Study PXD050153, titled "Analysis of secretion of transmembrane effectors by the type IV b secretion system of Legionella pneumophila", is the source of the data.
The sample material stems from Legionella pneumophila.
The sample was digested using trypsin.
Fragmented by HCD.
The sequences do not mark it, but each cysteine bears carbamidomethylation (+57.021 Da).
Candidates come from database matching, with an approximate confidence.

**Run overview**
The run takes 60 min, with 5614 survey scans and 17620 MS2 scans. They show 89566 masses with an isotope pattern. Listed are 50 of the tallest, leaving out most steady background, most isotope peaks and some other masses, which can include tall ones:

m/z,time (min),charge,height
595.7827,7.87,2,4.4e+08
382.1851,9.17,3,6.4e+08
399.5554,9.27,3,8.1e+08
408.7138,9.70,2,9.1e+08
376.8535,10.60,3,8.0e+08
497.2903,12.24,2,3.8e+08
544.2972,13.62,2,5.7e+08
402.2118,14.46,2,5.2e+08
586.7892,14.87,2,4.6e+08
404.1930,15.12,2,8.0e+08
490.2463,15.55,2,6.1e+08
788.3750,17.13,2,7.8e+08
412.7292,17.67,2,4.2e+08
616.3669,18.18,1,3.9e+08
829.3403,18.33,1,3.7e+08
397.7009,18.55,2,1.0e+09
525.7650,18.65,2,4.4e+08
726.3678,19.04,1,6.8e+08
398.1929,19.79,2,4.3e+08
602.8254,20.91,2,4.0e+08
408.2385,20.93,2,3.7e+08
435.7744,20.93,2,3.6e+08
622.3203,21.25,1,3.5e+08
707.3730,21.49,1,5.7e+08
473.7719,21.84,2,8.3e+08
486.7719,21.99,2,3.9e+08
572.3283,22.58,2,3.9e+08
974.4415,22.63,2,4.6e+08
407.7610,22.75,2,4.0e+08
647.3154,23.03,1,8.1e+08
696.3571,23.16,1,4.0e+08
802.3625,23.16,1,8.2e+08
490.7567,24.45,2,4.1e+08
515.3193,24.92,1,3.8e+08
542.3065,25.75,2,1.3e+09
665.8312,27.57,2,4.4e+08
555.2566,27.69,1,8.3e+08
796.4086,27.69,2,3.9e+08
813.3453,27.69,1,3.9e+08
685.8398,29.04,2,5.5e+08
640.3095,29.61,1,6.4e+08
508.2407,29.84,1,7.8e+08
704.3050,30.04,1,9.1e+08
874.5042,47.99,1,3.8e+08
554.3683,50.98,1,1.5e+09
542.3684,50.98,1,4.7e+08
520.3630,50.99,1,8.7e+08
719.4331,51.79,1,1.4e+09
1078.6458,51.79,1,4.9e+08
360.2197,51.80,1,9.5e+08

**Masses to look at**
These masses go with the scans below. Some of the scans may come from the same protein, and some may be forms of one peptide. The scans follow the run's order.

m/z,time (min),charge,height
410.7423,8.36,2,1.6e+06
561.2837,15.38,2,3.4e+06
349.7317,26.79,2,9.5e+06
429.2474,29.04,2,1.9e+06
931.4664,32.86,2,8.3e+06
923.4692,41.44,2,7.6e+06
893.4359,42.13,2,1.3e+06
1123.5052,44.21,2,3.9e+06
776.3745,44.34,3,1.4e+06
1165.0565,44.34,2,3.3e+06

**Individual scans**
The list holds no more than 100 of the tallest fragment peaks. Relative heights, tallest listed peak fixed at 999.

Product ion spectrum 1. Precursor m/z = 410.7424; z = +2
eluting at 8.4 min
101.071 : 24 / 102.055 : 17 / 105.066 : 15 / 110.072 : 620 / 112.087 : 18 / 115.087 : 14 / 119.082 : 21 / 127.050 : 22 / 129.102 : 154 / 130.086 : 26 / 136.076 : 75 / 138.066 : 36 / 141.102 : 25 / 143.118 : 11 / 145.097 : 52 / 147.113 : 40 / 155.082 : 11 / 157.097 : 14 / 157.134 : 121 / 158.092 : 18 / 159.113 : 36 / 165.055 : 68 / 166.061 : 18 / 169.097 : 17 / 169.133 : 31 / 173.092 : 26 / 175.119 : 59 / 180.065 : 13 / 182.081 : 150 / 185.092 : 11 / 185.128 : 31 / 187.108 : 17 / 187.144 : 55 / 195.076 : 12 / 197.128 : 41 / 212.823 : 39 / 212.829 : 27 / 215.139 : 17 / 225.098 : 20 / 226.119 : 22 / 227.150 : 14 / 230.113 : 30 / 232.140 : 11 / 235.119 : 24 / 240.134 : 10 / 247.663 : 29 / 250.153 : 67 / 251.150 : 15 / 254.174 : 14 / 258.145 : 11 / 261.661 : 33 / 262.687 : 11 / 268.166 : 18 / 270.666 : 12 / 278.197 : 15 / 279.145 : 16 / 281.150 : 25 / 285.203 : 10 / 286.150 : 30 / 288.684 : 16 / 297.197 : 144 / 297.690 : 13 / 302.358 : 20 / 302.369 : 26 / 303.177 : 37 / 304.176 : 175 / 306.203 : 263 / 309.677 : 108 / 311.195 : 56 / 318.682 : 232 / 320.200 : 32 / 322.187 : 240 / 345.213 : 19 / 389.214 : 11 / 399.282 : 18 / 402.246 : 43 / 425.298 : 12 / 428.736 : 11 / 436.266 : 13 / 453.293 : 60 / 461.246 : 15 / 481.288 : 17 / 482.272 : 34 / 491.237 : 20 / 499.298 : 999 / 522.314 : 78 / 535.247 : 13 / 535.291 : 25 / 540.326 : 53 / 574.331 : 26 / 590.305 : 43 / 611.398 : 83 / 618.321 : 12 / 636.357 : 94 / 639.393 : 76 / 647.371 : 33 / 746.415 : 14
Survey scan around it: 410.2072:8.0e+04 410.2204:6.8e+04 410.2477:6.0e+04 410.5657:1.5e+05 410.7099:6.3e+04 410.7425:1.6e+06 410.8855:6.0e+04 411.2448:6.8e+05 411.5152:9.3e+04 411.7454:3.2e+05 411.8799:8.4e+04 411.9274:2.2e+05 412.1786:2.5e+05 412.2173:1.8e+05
Peptide matches:
- AIHPVAGR: 99%
Peak assignments:
- 110.072: imm H
- 112.087: imm R-NH3
- 157.134: a_2
- 158.092: y_1-NH3
- 169.133: int. PV-CO
- 175.119: y_1
- 185.128: b_2
- 197.128: int. PV
- 232.140: y_2
- 235.119: int. HP
- 250.153: y_5 2+
- 251.150: int. IH
- 268.166: int. PVA
- 286.150: y_3-NH3
- 303.177: y_3
- 304.176: b_3-H2O
- 318.682: y_6 2+
- 322.187: b_3
- 402.246: y_4
- 482.272: y_5-NH3
- 499.298: y_5
- 636.357: y_6

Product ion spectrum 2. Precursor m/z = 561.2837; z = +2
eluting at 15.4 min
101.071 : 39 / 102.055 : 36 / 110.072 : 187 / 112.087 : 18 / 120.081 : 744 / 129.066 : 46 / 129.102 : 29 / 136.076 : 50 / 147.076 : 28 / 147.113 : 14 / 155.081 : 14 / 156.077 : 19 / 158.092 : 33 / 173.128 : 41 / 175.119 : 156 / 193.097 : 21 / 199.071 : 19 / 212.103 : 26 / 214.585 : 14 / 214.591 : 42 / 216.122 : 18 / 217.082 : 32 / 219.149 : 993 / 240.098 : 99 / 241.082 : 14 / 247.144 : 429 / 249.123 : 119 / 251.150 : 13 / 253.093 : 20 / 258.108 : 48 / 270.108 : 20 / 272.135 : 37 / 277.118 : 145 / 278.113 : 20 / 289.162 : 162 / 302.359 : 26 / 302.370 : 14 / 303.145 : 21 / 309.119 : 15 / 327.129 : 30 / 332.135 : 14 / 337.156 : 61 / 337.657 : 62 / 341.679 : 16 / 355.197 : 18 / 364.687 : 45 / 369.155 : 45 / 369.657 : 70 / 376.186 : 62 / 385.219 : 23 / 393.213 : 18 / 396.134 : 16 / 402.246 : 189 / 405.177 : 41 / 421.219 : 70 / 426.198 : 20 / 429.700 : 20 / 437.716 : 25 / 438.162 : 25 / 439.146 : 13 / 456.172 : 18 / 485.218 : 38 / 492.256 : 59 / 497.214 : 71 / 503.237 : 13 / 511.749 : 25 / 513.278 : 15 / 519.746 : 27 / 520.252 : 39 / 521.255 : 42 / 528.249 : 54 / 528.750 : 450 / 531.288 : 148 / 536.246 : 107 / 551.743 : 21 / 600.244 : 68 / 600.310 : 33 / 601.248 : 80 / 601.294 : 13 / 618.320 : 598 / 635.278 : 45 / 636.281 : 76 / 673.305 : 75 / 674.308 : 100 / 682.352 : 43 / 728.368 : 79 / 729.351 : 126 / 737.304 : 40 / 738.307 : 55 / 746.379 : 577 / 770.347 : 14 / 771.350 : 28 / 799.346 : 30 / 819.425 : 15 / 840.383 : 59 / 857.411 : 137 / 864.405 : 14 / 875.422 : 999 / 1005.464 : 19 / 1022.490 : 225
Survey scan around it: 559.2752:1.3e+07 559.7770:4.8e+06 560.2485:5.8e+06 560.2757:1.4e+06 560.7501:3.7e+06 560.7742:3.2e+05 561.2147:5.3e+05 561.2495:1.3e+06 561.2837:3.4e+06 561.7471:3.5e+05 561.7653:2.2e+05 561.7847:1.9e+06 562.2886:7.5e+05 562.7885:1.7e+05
Peptide matches:
- VFEQSEINR: 99%
Peak assignments:
- 101.071: imm Q
- 102.055: imm E
- 112.087: imm R-NH3
- 120.081: imm F
- 158.092: y_1-NH3
- 175.119: y_1
- 199.071: int. SE-H2O
- 217.082: int. SE
- 219.149: a_2
- 240.098: int. EQ-H2O
- 247.144: b_2
- 249.123: int. FE-CO
- 258.108: int. EQ
- 272.135: y_2-NH3
- 277.118: int. FE
- 289.162: y_2
- 364.687: y_6-H2O 2+
- 376.186: b_3
- 385.219: y_3-NH3
- 402.246: y_3
- 405.177: int. FEQ
- 429.700: y_7-NH3 2+
- 503.237: y_8-NH3 2+
- 511.749: y_8 2+
- 513.278: y_4-H2O
- 531.288: y_4
- 600.310: y_5-H2O
- 601.294: y_5-NH3
- 618.320: y_5
- 728.368: y_6-H2O
- 729.351: y_6-NH3
- 746.379: y_6
- 857.411: y_7-H2O
- 875.422: y_7
- 1005.464: y_8-NH3
- 1022.490: y_8

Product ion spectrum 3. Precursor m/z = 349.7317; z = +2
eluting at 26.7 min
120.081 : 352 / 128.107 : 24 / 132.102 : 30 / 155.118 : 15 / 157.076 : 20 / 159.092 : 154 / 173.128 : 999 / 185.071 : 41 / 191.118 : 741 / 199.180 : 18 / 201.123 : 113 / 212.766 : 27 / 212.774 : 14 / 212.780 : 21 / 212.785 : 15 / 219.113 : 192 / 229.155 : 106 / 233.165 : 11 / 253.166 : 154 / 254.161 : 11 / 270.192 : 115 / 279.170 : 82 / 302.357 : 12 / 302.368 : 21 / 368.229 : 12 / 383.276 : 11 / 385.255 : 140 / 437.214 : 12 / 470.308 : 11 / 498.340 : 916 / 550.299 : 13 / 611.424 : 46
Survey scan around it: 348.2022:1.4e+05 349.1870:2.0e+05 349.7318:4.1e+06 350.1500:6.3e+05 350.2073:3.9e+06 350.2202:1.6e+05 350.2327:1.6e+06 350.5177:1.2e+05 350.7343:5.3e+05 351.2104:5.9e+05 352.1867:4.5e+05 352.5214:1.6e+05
Peptide matches: none found

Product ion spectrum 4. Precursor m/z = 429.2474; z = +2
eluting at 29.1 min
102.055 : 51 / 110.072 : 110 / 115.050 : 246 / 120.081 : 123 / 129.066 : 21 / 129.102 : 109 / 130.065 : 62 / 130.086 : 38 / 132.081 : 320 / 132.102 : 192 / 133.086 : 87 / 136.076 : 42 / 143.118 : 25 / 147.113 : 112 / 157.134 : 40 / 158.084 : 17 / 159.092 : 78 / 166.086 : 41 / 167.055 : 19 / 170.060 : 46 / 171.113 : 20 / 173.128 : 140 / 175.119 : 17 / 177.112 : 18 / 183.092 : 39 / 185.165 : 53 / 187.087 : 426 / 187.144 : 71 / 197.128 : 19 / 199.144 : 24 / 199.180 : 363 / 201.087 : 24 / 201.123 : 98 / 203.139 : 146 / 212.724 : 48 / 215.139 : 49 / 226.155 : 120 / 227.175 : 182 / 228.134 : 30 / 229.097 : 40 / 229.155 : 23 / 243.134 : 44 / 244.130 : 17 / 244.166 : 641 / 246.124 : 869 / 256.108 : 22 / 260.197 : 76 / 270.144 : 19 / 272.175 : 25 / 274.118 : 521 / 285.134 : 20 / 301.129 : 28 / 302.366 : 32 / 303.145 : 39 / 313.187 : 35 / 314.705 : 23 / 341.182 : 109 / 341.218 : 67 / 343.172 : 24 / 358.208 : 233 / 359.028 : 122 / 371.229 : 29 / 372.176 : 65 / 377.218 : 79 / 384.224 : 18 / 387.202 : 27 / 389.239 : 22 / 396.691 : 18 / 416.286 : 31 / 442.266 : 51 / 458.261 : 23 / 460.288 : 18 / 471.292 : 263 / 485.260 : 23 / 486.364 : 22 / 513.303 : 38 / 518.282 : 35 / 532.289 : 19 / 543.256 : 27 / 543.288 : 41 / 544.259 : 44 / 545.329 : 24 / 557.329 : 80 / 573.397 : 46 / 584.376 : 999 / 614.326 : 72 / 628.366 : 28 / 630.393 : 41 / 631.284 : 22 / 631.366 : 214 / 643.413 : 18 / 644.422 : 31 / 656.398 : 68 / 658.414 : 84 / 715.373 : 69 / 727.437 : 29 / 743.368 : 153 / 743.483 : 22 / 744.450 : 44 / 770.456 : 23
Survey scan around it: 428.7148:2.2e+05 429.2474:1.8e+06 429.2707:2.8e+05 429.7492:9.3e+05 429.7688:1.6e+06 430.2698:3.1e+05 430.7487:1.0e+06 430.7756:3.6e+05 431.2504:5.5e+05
Peptide matches:
- SWLLNPK: 99%
Peak assignments:
- 129.102: y_1-H2O
- 130.086: y_1-NH3
- 147.113: y_1
- 159.092: imm W
- 199.180: int. LL-CO
- 226.155: y_2-H2O
- 227.175: int. LL
- 228.134: int. LN
- 244.166: y_2
- 246.124: a_2
- 256.108: b_2-H2O
- 274.118: b_2
- 341.182: y_3-NH3
- 341.218: int. LLN
- 358.208: y_3
- 377.218: y_6-NH3 2+
- 387.202: b_3
- 471.292: y_4
- 584.376: y_5
- 614.326: b_5
- 770.456: y_6

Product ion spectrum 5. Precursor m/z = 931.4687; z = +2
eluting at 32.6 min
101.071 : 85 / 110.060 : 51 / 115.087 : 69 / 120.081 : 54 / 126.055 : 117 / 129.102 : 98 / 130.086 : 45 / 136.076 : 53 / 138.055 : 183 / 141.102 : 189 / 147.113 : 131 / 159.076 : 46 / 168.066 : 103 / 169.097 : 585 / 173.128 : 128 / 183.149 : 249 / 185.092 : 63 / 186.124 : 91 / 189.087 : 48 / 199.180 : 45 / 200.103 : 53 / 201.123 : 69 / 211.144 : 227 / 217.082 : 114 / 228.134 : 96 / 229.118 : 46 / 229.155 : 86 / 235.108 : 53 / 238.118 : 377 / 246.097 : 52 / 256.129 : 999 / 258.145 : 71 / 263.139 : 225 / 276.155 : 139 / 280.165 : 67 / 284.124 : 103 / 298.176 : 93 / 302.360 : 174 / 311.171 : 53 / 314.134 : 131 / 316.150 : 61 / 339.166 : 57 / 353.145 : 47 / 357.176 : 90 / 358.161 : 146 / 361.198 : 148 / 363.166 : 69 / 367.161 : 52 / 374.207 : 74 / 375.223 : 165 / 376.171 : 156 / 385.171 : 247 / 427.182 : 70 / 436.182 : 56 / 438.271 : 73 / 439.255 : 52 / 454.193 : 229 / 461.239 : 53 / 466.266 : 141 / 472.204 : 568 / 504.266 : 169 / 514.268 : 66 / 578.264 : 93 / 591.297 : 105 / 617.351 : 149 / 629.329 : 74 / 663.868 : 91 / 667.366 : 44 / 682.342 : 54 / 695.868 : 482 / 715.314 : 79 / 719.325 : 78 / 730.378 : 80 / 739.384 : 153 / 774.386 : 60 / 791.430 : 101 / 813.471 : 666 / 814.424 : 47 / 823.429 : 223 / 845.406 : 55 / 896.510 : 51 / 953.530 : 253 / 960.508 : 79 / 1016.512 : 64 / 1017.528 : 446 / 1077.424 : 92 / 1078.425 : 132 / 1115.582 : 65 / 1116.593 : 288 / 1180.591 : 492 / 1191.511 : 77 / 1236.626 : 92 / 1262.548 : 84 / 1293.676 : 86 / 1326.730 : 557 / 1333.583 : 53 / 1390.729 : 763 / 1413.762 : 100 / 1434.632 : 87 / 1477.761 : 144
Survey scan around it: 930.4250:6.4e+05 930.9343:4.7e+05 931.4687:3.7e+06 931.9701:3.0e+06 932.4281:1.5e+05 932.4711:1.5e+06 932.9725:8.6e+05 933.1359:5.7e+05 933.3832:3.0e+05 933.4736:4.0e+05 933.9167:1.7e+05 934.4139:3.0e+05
Peptide matches:
- TDPASPIYGM[Oxidation]PVLEVEK: 99%
Peak assignments:
- 129.102: y_1-H2O
- 130.086: y_1-NH3
- 136.076: imm Y
- 141.102: int. PA-CO
- 147.113: y_1
- 159.076: int. AS
- 169.097: int. PA
- 183.149: int. PI-CO
- 185.092: int. SP
- 189.087: a_2
- 201.123: int. EV-CO
- 211.144: int. PI
- 217.082: b_2
- 229.118: int. EV
- 238.118: int. PAS-H2O
- 256.129: int. PAS
- 258.145: y_2-H2O
- 276.155: y_2
- 280.165: int. SPI-H2O
- 284.124: int. DPA
- 298.176: int. SPI
- 314.134: b_3
- 357.176: a_4
- 358.161: int. EVE
- 367.161: b_4-H2O
- 374.207: int. PIY
- 375.223: y_3
- 385.171: b_4
- 439.255: int. PVLE
- 454.193: b_5-H2O
- 461.239: int. SPIY
- 466.266: int. PASPI
- 472.204: b_5
- 504.266: y_4
- 578.264: int. PIYGM[Oxidation]
- 617.351: y_5
- 629.329: int. PASPIY
- 663.868: y_12-CH4SO 2+
- 667.366: int. PVLEVE
- 682.342: b_7
- 695.868: y_12 2+
- 730.378: y_13-H2O 2+
- 739.384: y_13 2+
- 791.430: y_15-CH4SO 2+
- 813.471: y_7
- 814.424: y_15-H2O 2+
- 823.429: y_15 2+
- 845.406: b_8
- 896.510: y_8-CH4SO
- 953.530: y_9-CH4SO
- 960.508: y_8
- 1017.528: y_9
- 1116.593: y_10-CH4SO
- 1180.591: y_10
- 1293.676: y_11
- 1326.730: y_12-CH4SO
- 1390.729: y_12
- 1413.762: y_13-CH4SO
- 1477.761: y_13

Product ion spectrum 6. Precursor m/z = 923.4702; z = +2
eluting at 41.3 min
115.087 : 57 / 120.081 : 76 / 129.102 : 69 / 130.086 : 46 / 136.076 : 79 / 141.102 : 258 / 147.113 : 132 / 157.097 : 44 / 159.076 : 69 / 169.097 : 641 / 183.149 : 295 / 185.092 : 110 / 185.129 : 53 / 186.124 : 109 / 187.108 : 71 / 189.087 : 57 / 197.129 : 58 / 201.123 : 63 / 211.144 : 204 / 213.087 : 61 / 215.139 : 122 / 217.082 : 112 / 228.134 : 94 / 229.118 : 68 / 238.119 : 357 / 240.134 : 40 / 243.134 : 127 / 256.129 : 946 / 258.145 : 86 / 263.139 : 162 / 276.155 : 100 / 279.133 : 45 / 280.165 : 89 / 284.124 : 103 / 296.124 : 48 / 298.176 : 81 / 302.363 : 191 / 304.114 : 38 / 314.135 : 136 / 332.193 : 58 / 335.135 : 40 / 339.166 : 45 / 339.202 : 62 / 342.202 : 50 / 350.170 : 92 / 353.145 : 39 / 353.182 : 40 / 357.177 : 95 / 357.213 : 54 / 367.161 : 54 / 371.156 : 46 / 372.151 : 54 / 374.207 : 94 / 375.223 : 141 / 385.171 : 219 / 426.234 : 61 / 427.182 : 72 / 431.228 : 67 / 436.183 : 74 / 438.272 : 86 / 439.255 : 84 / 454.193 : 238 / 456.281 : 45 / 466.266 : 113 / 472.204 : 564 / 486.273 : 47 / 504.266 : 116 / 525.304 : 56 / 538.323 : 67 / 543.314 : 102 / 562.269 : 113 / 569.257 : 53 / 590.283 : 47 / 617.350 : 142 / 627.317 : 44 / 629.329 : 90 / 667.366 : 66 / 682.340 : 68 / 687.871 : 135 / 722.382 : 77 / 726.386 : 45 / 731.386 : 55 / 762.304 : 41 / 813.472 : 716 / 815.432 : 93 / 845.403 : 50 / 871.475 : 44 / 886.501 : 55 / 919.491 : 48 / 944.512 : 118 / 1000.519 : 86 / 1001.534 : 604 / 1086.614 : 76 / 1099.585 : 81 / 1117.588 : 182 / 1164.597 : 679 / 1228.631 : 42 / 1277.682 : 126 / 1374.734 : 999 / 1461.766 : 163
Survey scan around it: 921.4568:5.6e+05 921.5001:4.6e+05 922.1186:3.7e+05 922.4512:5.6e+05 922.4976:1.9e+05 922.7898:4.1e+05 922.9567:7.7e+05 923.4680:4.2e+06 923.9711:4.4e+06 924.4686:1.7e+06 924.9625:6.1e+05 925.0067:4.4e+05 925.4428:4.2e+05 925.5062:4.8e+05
Against scan 5, the neutral mass is about 16.00 Da lighter. Shared peaks include that scan's b_7, b_8, y_1, y_2, y_3, y_4, y_5 and y_7. Shifted by that mass: that scan's y_8 to 944.512, y_9 to 1001.534, y_10 to 1164.597, y_11 to 1277.682, y_12 to 1374.734.
Peptide matches:
- TDPASPIYGMPVLEVEK: 99%
Peak assignments:
- 129.102: y_1-H2O
- 130.086: y_1-NH3
- 136.076: imm Y
- 141.102: int. PA-CO
- 147.113: y_1
- 157.097: int. SP-CO
- 159.076: int. AS
- 169.097: int. PA
- 183.149: int. PI-CO
- 185.092: int. SP
- 189.087: a_2
- 197.129: int. PV
- 201.123: int. EV-CO
- 211.144: int. PI
- 213.087: int. DP
- 215.139: int. LE-CO
- 217.082: b_2
- 229.118: int. EV
- 238.119: int. PAS-H2O
- 243.134: int. LE
- 256.129: int. PAS
- 258.145: y_2-H2O
- 276.155: y_2
- 280.165: int. SPI-H2O
- 284.124: int. DPA
- 296.124: b_3-H2O
- 298.176: int. SPI
- 314.135: b_3
- 342.202: int. VLE
- 353.182: int. PASP
- 357.177: a_4
- 357.213: y_3-H2O
- 367.161: b_4-H2O
- 371.156: int. DPAS
- 374.207: int. PIY
- 375.223: y_3
- 385.171: b_4
- 431.228: int. PIYG
- 439.255: int. PVLE
- 454.193: b_5-H2O
- 466.266: int. PASPI
- 472.204: b_5
- 504.266: y_4
- 538.323: int. PVLEV
- 562.269: int. PIYGM
- 569.257: b_6
- 617.350: y_5
- 629.329: int. PASPIY
- 667.366: int. PVLEVE
- 682.340: b_7
- 687.871: y_12 2+
- 722.382: y_13-H2O 2+
- 731.386: y_13 2+
- 813.472: y_7
- 815.432: y_15 2+
- 845.403: b_8
- 944.512: y_8
- 1001.534: y_9
- 1164.597: y_10
- 1277.682: y_11
- 1374.734: y_12
- 1461.766: y_13

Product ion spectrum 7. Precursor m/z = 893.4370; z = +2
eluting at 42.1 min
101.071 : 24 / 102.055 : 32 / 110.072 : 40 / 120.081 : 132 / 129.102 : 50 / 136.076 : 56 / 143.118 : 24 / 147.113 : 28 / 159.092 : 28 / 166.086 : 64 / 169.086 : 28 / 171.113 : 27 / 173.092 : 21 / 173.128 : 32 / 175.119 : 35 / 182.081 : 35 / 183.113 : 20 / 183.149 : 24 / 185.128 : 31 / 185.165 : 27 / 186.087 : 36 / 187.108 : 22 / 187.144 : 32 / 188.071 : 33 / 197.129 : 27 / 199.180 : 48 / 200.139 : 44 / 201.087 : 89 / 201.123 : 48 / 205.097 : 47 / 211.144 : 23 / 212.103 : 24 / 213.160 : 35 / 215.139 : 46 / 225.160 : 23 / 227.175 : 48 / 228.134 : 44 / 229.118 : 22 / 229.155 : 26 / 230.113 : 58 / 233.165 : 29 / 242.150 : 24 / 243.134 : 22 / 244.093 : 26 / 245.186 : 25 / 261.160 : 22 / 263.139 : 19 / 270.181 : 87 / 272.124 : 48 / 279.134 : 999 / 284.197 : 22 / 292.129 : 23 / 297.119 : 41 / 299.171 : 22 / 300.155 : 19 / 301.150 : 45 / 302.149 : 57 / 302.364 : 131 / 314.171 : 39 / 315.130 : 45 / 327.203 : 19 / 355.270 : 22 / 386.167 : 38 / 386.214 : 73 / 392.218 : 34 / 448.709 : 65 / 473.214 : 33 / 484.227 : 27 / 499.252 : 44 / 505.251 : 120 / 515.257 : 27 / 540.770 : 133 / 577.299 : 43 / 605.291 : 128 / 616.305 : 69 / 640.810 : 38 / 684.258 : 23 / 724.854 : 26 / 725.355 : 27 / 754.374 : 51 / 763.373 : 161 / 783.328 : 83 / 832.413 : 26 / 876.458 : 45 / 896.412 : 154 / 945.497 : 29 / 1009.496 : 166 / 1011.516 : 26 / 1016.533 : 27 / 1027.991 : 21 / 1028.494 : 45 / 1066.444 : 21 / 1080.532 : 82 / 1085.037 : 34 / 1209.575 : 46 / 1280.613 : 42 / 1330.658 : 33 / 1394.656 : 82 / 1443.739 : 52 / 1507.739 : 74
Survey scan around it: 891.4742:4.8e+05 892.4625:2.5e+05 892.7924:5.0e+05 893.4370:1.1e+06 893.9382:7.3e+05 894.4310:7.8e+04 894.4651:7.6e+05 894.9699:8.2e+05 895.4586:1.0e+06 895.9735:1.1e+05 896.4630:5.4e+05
Peptide matches:
- MPGHM[Oxidation]NVLLAEANIPY: 55%
- M[Oxidation]PGHMNVLLAEANIPY: 40%
These differ only in where the modification sits.
Peak assignments (top candidate):
- 102.055: imm E
- 110.072: imm H
- 136.076: imm Y
- 173.092: int. AE-CO
- 182.081: y_1
- 183.149: int. IP-CO
- 185.128: int. LA
- 185.165: int. VL-CO
- 186.087: int. AN
- 199.180: int. LL-CO
- 200.139: int. NI-CO
- 201.087: int. AE
- 211.144: int. IP
- 213.160: int. VL
- 227.175: int. LL
- 228.134: int. NI
- 272.124: int. AEA
- 279.134: y_2
- 297.119: int. EAN-H2O
- 299.171: int. ANI
- 314.171: int. LAE
- 315.130: int. EAN
- 327.203: int. NVL
- 386.167: int. AEAN
- 392.218: y_3
- 448.709: b_8 2+
- 505.251: b_9 2+
- 540.770: b_10 2+
- 577.299: y_5
- 605.291: b_11 2+
- 640.810: b_12 2+
- 684.258: b_6
- 754.374: b_14 2+
- 783.328: b_7
- 832.413: b_8-CH4SO
- 896.412: b_8
- 945.497: b_9-CH4SO
- 1009.496: b_9
- 1016.533: b_10-CH4SO
- 1080.532: b_10
- 1209.575: b_11
- 1280.613: b_12
- 1330.658: b_13-CH4SO
- 1394.656: b_13
- 1443.739: b_14-CH4SO
- 1507.739: b_14

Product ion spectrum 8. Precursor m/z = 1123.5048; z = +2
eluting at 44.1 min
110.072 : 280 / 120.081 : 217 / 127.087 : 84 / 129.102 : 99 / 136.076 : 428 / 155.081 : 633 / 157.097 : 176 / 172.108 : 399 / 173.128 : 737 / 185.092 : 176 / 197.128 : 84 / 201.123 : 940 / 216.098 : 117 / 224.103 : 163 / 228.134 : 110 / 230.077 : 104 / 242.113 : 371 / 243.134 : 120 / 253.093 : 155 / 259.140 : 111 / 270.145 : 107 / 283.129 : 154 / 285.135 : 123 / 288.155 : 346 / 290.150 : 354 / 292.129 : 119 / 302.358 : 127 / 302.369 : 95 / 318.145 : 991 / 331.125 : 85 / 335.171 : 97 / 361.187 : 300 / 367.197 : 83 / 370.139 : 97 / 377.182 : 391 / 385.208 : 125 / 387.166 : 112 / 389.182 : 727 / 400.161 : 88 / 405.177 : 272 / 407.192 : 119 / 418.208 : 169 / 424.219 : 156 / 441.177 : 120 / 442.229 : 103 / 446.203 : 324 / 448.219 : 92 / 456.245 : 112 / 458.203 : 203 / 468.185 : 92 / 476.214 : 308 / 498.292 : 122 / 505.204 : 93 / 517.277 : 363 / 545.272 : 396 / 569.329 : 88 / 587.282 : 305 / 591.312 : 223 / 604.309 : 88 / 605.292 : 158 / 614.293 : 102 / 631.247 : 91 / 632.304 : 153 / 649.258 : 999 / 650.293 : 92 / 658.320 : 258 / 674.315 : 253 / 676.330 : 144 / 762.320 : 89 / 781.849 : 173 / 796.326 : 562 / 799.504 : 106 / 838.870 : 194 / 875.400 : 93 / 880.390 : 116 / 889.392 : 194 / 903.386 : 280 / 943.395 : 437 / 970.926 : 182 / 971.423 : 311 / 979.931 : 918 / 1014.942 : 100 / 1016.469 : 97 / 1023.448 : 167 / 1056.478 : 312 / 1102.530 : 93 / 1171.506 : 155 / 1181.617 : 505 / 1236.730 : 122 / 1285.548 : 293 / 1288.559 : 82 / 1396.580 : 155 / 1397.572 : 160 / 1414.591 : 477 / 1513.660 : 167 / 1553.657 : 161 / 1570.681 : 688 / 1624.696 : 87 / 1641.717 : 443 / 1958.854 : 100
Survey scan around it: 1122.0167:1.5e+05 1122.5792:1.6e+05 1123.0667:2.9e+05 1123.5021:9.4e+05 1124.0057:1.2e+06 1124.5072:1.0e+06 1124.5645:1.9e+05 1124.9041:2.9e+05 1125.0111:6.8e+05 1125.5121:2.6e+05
Peptide matches:
- SLSPGYAGVENDLFFHDNTY: 99%
Peak assignments:
- 110.072: imm H
- 120.081: imm F
- 127.087: int. PG-CO
- 129.102: int. GV-CO
- 136.076: imm Y
- 155.081: int. PG
- 157.097: int. GV
- 173.128: a_2
- 185.092: int. SP
- 201.123: b_2
- 216.098: int. NT
- 224.103: int. SPG-H2O
- 228.134: int. AGV
- 230.077: int. ND
- 242.113: int. SPG
- 253.093: int. HD
- 270.145: b_3-H2O
- 283.129: y_2
- 285.135: int. FH
- 288.155: b_3
- 292.129: int. GYA
- 318.145: int. PGY
- 331.125: int. DNT
- 367.197: b_4-H2O
- 385.208: b_4
- 389.182: int. PGYA
- 400.161: int. FHD
- 405.177: int. SPGY
- 424.219: b_5-H2O
- 442.229: b_5
- 446.203: int. PGYAG
- 468.185: int. HDNT
- 545.272: int. PGYAGV
- 587.282: b_6-H2O
- 605.292: b_6
- 631.247: y_5-H2O
- 649.258: y_5
- 658.320: b_7-H2O
- 676.330: b_7
- 796.326: y_6
- 943.395: y_7
- 970.926: y_17-H2O 2+
- 971.423: y_17-NH3 2+
- 979.931: y_17 2+
- 1014.942: y_18-NH3 2+
- 1023.448: y_18 2+
- 1056.478: y_8
- 1171.506: y_9
- 1285.548: y_10
- 1396.580: y_11-H2O
- 1397.572: y_11-NH3
- 1414.591: y_11
- 1513.660: y_12
- 1553.657: y_13-NH3
- 1570.681: y_13
- 1624.696: y_14-NH3
- 1641.717: y_14
- 1958.854: y_17

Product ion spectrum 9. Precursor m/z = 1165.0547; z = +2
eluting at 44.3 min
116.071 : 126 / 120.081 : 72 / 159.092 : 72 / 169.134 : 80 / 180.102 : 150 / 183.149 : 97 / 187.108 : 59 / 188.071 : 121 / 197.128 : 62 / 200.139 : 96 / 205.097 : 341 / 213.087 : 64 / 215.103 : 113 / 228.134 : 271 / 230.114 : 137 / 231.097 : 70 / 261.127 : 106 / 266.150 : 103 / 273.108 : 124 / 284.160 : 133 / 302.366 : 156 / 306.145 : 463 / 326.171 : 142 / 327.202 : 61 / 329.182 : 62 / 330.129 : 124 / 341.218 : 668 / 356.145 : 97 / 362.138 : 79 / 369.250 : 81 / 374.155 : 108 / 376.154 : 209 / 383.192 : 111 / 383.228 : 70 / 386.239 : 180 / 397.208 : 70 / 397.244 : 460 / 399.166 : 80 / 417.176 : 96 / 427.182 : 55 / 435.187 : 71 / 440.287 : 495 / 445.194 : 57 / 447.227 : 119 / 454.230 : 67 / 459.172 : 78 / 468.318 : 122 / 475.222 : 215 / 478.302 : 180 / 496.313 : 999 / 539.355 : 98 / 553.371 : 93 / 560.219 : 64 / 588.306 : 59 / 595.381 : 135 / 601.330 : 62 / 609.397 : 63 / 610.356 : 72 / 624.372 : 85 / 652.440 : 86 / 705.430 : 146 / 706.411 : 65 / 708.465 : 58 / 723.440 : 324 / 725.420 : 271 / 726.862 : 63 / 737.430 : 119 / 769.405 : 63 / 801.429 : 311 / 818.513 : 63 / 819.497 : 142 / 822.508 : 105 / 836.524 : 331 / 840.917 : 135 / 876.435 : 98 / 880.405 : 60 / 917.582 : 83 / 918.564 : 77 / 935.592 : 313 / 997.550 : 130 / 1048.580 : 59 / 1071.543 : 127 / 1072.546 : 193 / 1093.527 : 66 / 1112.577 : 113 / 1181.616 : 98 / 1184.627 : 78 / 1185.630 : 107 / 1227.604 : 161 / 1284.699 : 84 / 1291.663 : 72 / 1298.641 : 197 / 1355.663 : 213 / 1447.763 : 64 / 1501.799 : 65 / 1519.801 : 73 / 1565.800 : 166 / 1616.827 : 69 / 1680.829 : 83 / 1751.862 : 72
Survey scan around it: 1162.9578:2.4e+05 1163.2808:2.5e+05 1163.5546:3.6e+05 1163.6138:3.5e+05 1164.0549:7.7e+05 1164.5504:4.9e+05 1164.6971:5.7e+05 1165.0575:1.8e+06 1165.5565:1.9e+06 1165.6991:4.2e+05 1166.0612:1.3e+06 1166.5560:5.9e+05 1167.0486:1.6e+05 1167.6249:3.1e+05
Peptide matches:
- DFATCDVAYVIGANDITNPAAK isolated at M+3: 55%
Peak assignments:
- 120.081: imm F
- 200.139: y_2-H2O
- 306.145: a_3
- 386.239: y_4
- 417.176: b_4-H2O
- 435.187: b_4
- 601.330: y_6
- 1071.543: y_11
- 1072.546: y_11 iso1
- 1184.627: y_12
- 1185.630: y_12 iso1

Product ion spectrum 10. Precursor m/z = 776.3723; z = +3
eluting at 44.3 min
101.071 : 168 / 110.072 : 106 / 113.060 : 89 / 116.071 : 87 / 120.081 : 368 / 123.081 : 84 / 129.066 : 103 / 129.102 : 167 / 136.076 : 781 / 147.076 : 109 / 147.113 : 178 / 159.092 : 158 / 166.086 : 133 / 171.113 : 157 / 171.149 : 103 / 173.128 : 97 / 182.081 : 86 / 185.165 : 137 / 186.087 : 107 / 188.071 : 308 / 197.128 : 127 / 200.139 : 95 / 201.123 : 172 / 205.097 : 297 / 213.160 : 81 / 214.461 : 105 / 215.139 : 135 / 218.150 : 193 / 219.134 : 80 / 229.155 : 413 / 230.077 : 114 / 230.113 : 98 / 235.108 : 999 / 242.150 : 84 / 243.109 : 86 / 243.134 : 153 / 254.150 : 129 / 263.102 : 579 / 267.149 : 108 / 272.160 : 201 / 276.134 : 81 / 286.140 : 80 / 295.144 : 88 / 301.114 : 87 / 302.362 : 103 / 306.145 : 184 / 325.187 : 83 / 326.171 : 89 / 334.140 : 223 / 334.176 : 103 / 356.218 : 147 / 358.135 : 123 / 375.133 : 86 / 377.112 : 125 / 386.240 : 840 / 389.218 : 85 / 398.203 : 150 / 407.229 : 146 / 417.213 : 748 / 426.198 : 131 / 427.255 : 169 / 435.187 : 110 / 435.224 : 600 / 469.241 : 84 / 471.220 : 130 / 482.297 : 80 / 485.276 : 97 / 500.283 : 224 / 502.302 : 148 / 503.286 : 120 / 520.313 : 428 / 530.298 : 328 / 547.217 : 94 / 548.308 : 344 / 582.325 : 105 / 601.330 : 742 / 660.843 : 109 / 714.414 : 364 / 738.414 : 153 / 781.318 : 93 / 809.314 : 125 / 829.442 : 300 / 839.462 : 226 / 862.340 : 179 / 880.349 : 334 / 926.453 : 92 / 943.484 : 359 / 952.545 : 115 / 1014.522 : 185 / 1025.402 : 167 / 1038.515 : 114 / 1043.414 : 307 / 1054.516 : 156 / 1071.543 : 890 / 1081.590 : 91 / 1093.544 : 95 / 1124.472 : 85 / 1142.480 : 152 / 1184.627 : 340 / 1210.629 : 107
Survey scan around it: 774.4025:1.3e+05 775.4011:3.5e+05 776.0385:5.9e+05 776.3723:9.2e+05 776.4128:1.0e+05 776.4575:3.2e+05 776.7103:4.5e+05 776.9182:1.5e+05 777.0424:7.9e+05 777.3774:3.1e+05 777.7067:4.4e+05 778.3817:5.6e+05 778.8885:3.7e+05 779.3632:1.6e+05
Peptide matches:
- DFATCDVAYVIGANDITNPAAK isolated at M+1: 99%
Peak assignments:
- 101.071: int. GA-CO
- 120.081: imm F
- 129.066: int. GA
- 129.102: y_1-H2O
- 136.076: imm Y
- 147.113: y_1
- 171.113: int. VA
- 185.165: int. VI-CO
- 186.087: int. AN
- 197.128: int. IT-H2O
- 200.139: y_2-H2O
- 201.123: y_2-NH3
- 213.160: int. VI
- 215.139: int. IT
- 218.150: y_2
- 230.077: int. ND
- 235.108: a_2
- 242.150: int. IGA
- 243.109: int. GAN
- 263.102: b_2
- 272.160: y_3-NH3
- 286.140: int. DVA
- 301.114: int. AND
- 306.145: a_3
- 334.140: b_3
- 334.176: int. VAY
- 358.135: int. GAND
- 375.133: int. CDV
- 377.112: int. TCD
- 386.240: y_4
- 435.187: b_4
- 500.283: y_5
- 601.330: y_6
- 714.414: y_7
- 781.318: a_7
- 809.314: b_7
- 829.442: y_8
- 862.340: b_8-H2O
- 880.349: b_8
- 926.453: y_9-NH3
- 943.484: y_9
- 1014.522: y_10
- 1025.402: b_9-H2O
- 1043.414: b_9
- 1054.516: y_11-NH3
- 1071.543: y_11
- 1124.472: b_10-H2O
- 1142.480: b_10
- 1184.627: y_12

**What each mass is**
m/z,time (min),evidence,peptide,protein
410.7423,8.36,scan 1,AIHPVAGR,pntB
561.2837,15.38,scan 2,VFEQSEINR,pntB
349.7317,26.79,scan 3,unassigned,-
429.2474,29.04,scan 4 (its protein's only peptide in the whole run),SWLLNPK,DedA family protein (A0AAN5T178) (rests on one peptide)
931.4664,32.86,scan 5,TDPASPIYGM[Oxidation]PVLEVEK,pntB
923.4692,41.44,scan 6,TDPASPIYGMPVLEVEK,pntB
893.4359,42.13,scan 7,MPGHM[Oxidation]NVLLAEANIPY (site uncertain),pntB
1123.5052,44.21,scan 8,SLSPGYAGVENDLFFHDNTY,pntB
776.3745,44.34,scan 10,DFATCDVAYVIGANDITNPAAK isolated at M+1,pntB
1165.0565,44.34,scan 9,DFATCDVAYVIGANDITNPAAK isolated at M+3 (uncertain),"pntB, if the peptide is right"

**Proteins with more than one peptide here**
- Scans 1, 2, 5, 6, 7, 8 and 10: 6 peptides of NAD(P) transhydrogenase subunit beta (pntB, Q5ZX58). These scans cover residues 351-374, 377-424 and 434-453 of its 473 residues. Scan 9 may belong here too.